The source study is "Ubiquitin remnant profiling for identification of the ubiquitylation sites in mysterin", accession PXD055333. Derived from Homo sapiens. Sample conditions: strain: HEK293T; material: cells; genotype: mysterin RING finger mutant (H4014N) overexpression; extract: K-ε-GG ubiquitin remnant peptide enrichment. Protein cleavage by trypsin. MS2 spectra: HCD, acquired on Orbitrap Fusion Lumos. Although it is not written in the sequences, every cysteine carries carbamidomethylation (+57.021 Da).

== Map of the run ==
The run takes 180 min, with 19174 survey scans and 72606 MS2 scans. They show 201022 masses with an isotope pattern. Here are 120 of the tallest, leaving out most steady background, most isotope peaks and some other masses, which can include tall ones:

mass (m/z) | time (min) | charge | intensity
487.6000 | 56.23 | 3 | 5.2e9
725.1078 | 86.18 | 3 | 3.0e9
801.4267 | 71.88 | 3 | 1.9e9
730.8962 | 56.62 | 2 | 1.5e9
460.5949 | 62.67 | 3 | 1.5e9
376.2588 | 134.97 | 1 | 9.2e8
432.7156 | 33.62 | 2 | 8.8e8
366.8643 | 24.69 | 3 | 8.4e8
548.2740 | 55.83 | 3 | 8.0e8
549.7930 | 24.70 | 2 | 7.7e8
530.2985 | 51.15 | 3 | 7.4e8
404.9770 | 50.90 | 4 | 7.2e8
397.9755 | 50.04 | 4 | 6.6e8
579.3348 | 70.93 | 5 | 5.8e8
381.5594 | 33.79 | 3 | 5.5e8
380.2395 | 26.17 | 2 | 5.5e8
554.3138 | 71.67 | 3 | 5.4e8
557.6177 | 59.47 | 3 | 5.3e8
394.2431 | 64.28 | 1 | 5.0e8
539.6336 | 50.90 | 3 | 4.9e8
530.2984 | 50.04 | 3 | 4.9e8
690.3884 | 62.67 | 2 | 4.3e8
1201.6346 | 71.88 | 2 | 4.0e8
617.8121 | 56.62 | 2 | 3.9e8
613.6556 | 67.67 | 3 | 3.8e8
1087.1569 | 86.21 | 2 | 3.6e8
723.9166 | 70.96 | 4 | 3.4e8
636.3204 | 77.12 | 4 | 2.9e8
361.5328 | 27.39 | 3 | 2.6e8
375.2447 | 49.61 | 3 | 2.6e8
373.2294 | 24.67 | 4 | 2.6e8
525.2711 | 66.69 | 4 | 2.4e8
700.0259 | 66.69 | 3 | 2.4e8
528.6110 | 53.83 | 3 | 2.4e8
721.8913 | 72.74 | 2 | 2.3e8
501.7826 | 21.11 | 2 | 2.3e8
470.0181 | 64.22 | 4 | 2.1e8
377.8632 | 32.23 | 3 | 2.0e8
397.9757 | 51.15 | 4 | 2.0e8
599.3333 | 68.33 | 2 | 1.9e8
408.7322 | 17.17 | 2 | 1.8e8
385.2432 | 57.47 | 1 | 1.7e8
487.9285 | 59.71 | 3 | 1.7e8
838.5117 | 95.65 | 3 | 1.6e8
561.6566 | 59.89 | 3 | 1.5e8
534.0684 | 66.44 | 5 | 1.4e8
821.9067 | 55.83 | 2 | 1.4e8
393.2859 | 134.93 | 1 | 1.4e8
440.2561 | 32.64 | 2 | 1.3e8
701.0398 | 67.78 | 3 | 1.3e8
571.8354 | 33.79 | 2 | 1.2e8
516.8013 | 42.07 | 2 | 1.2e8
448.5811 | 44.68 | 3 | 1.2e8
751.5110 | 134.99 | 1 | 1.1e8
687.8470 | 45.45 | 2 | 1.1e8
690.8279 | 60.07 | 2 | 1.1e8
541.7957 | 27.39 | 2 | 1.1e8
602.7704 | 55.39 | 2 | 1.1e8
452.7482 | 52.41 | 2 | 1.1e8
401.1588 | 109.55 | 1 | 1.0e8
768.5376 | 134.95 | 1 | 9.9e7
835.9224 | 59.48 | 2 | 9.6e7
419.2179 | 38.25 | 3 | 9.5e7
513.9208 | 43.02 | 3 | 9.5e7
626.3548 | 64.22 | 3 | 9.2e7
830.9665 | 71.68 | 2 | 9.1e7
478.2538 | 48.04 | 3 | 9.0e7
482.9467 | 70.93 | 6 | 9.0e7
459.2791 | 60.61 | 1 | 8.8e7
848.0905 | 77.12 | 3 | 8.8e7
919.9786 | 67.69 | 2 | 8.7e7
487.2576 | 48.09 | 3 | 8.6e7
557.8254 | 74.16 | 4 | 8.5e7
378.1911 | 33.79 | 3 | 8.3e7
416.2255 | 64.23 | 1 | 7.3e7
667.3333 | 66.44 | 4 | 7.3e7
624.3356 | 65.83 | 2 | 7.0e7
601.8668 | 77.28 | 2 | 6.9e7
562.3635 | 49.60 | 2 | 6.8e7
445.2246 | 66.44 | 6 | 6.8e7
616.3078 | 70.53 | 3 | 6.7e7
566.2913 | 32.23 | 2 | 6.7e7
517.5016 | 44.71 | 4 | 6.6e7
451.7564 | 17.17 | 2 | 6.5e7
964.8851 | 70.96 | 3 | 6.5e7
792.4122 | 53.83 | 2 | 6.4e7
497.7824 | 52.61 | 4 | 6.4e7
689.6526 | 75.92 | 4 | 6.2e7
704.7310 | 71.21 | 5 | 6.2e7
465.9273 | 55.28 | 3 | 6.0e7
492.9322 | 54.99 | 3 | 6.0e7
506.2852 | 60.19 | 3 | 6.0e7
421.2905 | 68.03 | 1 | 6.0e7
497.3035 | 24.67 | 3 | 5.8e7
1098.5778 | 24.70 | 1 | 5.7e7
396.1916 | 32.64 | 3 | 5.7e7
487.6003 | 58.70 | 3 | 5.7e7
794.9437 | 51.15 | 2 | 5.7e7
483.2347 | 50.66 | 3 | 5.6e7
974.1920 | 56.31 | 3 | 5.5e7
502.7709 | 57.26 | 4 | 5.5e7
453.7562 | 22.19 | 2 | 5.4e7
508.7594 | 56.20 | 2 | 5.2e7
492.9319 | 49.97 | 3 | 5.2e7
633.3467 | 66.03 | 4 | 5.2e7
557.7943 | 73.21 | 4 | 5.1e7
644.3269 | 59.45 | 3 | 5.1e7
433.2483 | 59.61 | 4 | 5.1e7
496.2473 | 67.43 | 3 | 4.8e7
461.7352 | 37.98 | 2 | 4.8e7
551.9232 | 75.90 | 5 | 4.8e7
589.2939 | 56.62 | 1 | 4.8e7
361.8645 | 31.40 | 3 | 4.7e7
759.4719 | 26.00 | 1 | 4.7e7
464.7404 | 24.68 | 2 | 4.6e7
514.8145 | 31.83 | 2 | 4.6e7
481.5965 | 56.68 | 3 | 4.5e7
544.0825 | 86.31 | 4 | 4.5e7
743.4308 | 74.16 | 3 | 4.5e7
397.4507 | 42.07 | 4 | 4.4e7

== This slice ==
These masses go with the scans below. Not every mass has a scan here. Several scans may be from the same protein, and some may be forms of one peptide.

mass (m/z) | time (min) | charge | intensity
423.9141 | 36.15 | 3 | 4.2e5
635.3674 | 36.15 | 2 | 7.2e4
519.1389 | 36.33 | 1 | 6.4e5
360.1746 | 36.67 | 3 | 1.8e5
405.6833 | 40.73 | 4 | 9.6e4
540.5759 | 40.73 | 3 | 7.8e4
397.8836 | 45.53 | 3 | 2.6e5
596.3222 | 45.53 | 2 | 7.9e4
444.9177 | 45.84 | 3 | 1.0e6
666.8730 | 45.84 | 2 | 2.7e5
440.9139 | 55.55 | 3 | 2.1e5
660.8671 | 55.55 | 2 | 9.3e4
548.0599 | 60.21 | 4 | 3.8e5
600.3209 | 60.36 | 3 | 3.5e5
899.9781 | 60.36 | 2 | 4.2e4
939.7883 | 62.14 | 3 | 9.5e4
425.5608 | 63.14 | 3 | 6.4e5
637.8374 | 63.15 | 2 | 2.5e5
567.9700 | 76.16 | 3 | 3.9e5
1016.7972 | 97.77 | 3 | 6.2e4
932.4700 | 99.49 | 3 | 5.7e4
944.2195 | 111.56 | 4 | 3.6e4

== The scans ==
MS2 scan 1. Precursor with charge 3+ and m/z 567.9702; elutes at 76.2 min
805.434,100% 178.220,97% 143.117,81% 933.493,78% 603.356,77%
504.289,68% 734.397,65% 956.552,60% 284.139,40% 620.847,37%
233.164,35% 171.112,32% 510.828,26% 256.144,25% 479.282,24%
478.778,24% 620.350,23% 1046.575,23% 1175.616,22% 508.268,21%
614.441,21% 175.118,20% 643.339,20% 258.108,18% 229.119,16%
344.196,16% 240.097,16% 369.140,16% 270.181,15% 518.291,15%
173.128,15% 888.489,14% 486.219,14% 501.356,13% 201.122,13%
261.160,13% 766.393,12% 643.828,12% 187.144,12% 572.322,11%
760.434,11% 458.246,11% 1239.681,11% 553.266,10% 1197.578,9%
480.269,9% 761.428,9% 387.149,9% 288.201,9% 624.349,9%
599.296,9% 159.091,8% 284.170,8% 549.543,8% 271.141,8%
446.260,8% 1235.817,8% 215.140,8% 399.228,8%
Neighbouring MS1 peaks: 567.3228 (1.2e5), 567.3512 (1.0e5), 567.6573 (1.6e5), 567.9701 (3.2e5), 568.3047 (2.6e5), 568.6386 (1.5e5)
Assigned peaks: 143.117: a_2, 171.112: b_2, 175.118: y_1, 201.122: int(VE-CO), 229.119: int(VE), 240.097: int(EQ-H2O), 258.108: int(EQ), 270.181: b_3, 369.140: int(EQE-H2O), 387.149: int(EQE), 399.228: b_4, 458.246: y_7-H2O++, 486.219: int(VEQE), 504.289: y_3, 603.356: y_4, 643.339: y_10-H2O++, 643.828: y_10-NH3++, 734.397: y_5, 766.393: y_12++, 805.434: y_6, 933.493: y_7, 1046.575: y_8, 1175.616: y_9
Hits:
1. GIVEQEIQAMVSK(gg)R	0.99
Protein: Huntingtin (HTT, P42858)

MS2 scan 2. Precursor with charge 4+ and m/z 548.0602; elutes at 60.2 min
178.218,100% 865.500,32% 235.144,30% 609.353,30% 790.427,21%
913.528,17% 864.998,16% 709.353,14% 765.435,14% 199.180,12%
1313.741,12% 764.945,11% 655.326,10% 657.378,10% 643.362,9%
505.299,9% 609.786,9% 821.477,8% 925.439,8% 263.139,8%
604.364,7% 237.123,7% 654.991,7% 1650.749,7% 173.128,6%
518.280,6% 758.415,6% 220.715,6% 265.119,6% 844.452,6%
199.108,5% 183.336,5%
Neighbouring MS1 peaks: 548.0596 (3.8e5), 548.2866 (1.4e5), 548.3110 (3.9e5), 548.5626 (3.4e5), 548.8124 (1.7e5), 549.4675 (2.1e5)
Assigned peaks: 235.144: a_2, 263.139: b_2, 505.299: y_5, 604.364: y_6, 609.353: y_17+++, 657.378: y_12++, 764.945: y_14++, 790.427: y_8, 821.477: y_15++, 864.998: y_16++, 865.500: y_16++ isotope, 913.528: y_17++, 1313.741: y_12
Hits:
1. VYTPSISKPLAK(gg)GEVSGLTK	0.90
Protein: Threonylcarbamoyladenosine tRNA methylthiotransferase (CDKAL1, Q5VV42)

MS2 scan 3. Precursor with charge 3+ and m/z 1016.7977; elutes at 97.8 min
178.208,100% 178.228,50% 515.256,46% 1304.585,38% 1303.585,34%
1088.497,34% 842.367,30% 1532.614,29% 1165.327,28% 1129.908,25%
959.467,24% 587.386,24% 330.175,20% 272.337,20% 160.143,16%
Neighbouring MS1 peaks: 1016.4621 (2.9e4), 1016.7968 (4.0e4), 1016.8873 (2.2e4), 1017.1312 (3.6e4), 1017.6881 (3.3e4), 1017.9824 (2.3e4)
Assigned peaks: 515.256: y_4, 1088.497: y_8, 1303.585: y_10, 1304.585: y_10 isotope
Hits:
1. PSASCDTLLDDIEDIVSQEDSK(gg)PQDR at M+1	0.60
Protein: Threonylcarbamoyladenosine tRNA methylthiotransferase (CDKAL1, Q5VV42), if the peptide is right

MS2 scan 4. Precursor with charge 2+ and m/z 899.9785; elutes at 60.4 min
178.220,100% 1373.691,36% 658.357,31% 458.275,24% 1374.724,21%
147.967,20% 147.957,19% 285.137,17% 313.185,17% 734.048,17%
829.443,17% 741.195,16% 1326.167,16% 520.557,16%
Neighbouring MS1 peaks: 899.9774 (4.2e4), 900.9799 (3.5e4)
Assigned peaks: 313.185: b_4, 458.275: y_4, 658.357: y_6, 1373.691: y_12
Hits:
1. AAAVLGMDK(gg)AVAEPVSR	0.90
Protein: Huntingtin (HTT, P42858)

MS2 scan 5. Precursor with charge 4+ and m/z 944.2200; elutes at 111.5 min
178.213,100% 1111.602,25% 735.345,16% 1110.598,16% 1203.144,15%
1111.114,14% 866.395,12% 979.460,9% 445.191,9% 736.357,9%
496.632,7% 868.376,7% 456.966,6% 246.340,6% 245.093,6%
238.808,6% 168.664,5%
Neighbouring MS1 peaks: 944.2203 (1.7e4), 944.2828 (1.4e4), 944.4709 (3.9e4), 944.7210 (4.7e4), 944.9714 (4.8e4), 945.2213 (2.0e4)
Assigned peaks: 445.191: b_4, 735.345: y_6, 866.395: y_7, 979.460: y_8, 1110.598: y_20++, 1203.144: y_22++
Hits:
1. GCQVNQDYFASVNAPSNPPRPAIVVLLMSMVNER	0.60
Protein: General vesicular transport factor p115 (USO1, O60763), if the peptide is right

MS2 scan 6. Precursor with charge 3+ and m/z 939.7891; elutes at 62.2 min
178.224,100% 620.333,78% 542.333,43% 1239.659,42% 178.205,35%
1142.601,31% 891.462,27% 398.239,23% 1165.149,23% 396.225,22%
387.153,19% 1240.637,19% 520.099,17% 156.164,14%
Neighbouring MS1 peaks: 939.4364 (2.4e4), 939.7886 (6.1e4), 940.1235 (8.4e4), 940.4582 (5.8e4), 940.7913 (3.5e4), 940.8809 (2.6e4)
Assigned peaks: 387.153: int(QEE), 396.225: int(PGIQ), 542.333: y_5, 620.333: y_12++, 1142.601: y_11, 1239.659: y_12
Hits:
1. NTQK(gg)YLQEEENSPPSDSTIPGIQK	0.60
Protein: Threonylcarbamoyladenosine tRNA methylthiotransferase (CDKAL1, Q5VV42), if the peptide is right

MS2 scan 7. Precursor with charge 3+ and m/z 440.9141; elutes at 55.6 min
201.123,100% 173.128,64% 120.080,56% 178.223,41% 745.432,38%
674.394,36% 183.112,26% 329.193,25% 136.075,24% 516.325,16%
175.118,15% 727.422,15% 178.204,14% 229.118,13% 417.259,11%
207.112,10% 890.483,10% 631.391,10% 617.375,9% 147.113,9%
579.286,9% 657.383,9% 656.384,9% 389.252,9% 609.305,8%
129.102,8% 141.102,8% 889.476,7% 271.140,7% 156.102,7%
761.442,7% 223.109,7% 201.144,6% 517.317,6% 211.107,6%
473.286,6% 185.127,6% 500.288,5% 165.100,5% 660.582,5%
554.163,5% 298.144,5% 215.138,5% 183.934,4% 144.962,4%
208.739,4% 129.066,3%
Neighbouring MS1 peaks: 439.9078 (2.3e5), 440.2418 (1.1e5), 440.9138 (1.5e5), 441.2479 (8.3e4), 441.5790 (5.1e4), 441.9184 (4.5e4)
Assigned peaks: 120.080: imm F, 129.066: int(AG), 175.118: y_1, 185.127: int(IA), 201.123: a_2, 211.107: b_2-H2O, 229.118: b_2, 417.259: y_2, 516.325: y_3, 617.375: y_4, 656.384: y_5-H2O, 674.394: y_5, 727.422: y_6-H2O, 745.432: y_6
Hits:
1. EVFSIAGTVK(gg)R	0.99
Protein: Myelin expression factor 2 (MYEF2, Q9P2K5)

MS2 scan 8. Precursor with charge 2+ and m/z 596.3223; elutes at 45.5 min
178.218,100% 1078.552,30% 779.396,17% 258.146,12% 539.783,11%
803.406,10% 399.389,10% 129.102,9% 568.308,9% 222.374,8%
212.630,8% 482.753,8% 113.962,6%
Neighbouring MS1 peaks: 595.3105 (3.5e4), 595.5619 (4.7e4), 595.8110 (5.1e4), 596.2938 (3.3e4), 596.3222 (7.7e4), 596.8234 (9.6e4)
Assigned peaks: 129.102: y_1-H2O, 258.146: y_2-H2O, 539.783: y_8++, 779.396: y_6, 803.406: b_6, 1078.552: y_8
Hits:
1. IGK(gg)ENFIEK	0.90
Protein: General vesicular transport factor p115 (USO1, O60763)

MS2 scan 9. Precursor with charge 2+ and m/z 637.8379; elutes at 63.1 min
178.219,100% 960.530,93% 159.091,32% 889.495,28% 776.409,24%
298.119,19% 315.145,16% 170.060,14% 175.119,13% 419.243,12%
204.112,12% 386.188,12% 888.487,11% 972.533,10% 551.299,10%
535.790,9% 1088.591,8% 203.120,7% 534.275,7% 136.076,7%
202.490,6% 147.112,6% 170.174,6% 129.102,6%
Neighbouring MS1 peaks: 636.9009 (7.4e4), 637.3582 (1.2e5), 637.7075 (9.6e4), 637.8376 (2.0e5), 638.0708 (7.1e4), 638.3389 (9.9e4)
Assigned peaks: 159.091: imm W, 175.119: y_1, 298.119: b_2-NH3, 315.145: b_2, 386.188: b_3, 419.243: y_3, 534.275: y_4, 535.790: y_8-H2O++, 776.409: y_5, 889.495: y_6, 960.530: y_7, 1088.591: y_8
Hits:
1. WQAIK(gg)DLMR	0.99
Protein: Myelin expression factor 2 (MYEF2, Q9P2K5)

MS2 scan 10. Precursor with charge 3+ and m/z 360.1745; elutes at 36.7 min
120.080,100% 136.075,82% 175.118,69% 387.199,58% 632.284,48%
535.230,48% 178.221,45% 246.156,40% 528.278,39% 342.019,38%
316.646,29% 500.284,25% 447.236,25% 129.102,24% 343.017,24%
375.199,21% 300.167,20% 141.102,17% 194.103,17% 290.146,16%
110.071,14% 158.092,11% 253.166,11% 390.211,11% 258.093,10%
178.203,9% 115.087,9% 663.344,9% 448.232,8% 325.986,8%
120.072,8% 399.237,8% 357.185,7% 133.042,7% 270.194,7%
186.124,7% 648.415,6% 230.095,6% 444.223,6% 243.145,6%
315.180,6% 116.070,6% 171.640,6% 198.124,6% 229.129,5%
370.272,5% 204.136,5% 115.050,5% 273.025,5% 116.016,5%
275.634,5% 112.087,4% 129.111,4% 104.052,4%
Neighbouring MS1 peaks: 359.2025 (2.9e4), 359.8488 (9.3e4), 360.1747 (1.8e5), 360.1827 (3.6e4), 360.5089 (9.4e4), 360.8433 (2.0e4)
Assigned peaks: 112.087: imm R-NH3, 120.080: imm F, 133.042: imm C(cam), 158.092: y_1-NH3, 175.118: y_1, 229.129: y_2-NH3, 230.095: int(PC-CO), 246.156: y_2, 258.093: int(PC), 300.167: b_2, 316.646: y_5++, 357.185: y_3-H2O, 375.199: y_3, 447.236: b_3, 535.230: y_4, 632.284: y_5
Hits:
1. K(gg)GFPCEAR	0.99
Protein: Huntingtin (HTT, P42858)

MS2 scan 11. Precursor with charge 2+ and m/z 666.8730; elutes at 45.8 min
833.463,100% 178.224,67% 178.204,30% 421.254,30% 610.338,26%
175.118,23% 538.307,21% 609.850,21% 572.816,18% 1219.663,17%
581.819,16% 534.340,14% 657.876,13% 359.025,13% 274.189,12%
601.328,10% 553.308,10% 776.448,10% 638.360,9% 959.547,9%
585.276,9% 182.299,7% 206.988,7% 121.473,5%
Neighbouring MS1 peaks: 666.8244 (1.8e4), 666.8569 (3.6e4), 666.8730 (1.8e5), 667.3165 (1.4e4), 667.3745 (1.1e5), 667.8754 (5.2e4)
Assigned peaks: 175.118: y_1, 274.189: y_2, 421.254: y_3, 534.340: y_4, 538.307: y_8++, 572.816: y_9-H2O++, 581.819: y_9++, 601.328: y_10-H2O++, 610.338: y_10++, 657.876: parent-H2O++, 776.448: y_6, 833.463: y_7, 1219.663: y_10
Hits:
1. IGSK(gg)GNQIFVR	0.99
Protein: Myelin expression factor 2 (MYEF2, Q9P2K5)

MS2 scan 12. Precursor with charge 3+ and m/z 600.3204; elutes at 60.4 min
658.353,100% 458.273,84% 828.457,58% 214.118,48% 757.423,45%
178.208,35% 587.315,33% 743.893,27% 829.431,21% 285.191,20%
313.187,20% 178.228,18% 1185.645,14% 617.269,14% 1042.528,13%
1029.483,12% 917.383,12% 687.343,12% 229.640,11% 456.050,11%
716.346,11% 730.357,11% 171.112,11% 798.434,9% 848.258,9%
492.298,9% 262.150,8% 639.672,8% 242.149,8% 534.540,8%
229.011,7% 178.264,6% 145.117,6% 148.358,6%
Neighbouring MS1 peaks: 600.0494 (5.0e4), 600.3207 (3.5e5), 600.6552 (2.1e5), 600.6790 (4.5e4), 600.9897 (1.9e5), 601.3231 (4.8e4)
Same neutral mass as scan 4, in a different charge state and at about the same time. Shared peaks include scan 4's b_4, y_4 and y_6.
Assigned peaks: 171.112: int(AV), 214.118: b_3, 229.640: y_4++, 242.149: int(AAV), 262.150: y_2, 285.191: a_4, 313.187: b_4, 458.273: y_4, 587.315: y_5, 658.353: y_6, 687.343: y_12++, 743.893: y_13++, 757.423: y_7, 828.457: y_8, 1042.528: b_10
Hits:
1. AAAVLGMDK(gg)AVAEPVSR	0.99
Protein: Huntingtin (HTT, P42858)

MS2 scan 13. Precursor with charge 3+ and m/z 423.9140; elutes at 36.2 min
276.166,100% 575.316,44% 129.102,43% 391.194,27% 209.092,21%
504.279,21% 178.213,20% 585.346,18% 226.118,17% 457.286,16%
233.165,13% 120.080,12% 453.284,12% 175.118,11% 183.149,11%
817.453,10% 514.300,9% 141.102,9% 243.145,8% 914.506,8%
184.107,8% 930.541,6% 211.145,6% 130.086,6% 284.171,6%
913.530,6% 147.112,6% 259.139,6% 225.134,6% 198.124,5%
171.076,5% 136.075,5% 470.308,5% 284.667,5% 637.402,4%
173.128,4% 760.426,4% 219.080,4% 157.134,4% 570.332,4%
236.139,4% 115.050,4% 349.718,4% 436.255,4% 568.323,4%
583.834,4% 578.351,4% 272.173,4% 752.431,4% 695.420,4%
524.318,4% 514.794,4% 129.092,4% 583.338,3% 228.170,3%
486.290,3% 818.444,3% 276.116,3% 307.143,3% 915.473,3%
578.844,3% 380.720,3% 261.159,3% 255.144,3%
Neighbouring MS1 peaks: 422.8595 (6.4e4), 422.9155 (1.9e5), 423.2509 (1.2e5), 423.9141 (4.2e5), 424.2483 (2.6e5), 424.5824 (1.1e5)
Assigned peaks: 175.118: y_1, 183.149: int(PL-CO), 211.145: int(PL), 225.134: b_2-H2O, 226.118: b_2-NH3, 243.145: b_2, 259.139: y_2-NH3, 276.166: y_2, 391.194: y_3, 436.255: b_4-NH3, 453.284: b_4, 504.279: y_4, 514.300: y_8++, 524.318: int(PLK(gg)A), 575.316: y_5, 578.351: y_9++, 637.402: int(PLK(gg)AL), 695.420: b_5, 752.431: int(PLK(gg)ALD), 817.453: y_6, 930.541: y_7
Hits:
1. NKPLK(gg)ALDTR	0.99
Protein: Huntingtin (HTT, P42858)

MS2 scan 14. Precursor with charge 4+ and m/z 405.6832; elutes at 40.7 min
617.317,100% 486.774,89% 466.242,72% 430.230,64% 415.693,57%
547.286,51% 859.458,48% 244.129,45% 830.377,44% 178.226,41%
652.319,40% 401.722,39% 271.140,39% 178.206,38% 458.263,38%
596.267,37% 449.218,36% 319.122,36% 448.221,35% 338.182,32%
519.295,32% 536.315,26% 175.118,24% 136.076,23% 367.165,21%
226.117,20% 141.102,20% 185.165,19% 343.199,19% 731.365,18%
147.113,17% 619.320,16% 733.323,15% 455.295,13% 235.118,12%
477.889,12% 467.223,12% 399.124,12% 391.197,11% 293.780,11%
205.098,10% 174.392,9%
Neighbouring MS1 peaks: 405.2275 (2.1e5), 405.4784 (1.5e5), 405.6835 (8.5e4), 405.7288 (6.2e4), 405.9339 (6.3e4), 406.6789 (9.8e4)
Assigned peaks: 136.076: imm Y, 175.118: y_1, 338.182: y_2, 367.165: y_5++, 415.693: y_6++, 449.218: y_3-H2O, 467.223: y_3, 596.267: y_4, 733.323: y_5, 830.377: y_6
Hits:
1. MDDK(gg)SVPHEEYR	0.99
Protein: Myelin expression factor 2 (MYEF2, Q9P2K5)

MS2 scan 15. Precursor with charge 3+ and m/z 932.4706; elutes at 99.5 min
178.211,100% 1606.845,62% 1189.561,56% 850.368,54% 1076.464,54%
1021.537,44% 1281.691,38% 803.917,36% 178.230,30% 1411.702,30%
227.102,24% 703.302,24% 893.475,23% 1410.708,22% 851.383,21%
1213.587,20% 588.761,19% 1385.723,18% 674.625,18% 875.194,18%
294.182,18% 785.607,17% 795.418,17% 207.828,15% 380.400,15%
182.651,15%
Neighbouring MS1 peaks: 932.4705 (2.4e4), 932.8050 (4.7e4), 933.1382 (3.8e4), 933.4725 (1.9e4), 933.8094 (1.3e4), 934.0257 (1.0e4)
Assigned peaks: 227.102: int(PE), 294.182: y_2, 703.302: b_8, 795.418: y_12-NH3++, 803.917: y_12++, 850.368: b_9, 893.475: y_6, 1021.537: y_7, 1076.464: b_11, 1189.561: b_12, 1281.691: y_9, 1410.708: y_10, 1411.702: y_10 isotope, 1606.845: y_12
Hits:
1. PGGDFGTAFPEIPVEFLQEK(gg)EVFK	0.90
Protein: Huntingtin (HTT, P42858)

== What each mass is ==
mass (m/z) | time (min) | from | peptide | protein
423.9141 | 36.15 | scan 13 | NKPLK(gg)ALDTR | HTT
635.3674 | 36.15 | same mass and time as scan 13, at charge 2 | NKPLK(gg)ALDTR | HTT
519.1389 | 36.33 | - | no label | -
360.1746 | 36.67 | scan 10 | K(gg)GFPCEAR | HTT
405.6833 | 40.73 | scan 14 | MDDK(gg)SVPHEEYR | MYEF2
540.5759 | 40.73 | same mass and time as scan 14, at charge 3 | MDDK(gg)SVPHEEYR | MYEF2
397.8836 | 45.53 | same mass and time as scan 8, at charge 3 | IGK(gg)ENFIEK | USO1
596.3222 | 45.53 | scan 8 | IGK(gg)ENFIEK | USO1
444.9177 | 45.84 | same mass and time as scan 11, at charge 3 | IGSK(gg)GNQIFVR | MYEF2
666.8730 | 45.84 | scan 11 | IGSK(gg)GNQIFVR | MYEF2
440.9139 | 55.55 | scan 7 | EVFSIAGTVK(gg)R | MYEF2
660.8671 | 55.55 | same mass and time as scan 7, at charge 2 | EVFSIAGTVK(gg)R | MYEF2
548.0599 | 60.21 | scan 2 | VYTPSISKPLAK(gg)GEVSGLTK | CDKAL1
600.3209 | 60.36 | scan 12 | AAAVLGMDK(gg)AVAEPVSR | HTT
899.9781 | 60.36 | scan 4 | AAAVLGMDK(gg)AVAEPVSR | HTT
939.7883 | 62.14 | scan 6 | NTQK(gg)YLQEEENSPPSDSTIPGIQK (uncertain) | CDKAL1, if the peptide is right
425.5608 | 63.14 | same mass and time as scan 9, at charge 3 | WQAIK(gg)DLMR | MYEF2
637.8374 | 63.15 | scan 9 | WQAIK(gg)DLMR | MYEF2
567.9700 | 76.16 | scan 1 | GIVEQEIQAMVSK(gg)R | HTT
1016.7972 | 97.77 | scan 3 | PSASCDTLLDDIEDIVSQEDSK(gg)PQDR at M+1 (uncertain) | CDKAL1, if the peptide is right
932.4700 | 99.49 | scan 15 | PGGDFGTAFPEIPVEFLQEK(gg)EVFK | HTT
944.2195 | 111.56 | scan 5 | GCQVNQDYFASVNAPSNPPRPAIVVLLMSMVNER (uncertain) | USO1, if the peptide is right

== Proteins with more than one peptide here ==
- Scans 1, 4, 10, 12, 13 and 15: 5 peptides of Huntingtin (HTT, P42858). These scans cover residues 2424-2447, 2533-2542, 2552-2565, 2749-2765 and 2967-2974 of its 3142 residues.
- Scans 7, 9, 11 and 14: 4 peptides of Myelin expression factor 2 (MYEF2, Q9P2K5). These scans cover residues 113-121, 251-261, 307-318 and 518-528 of its 600 residues.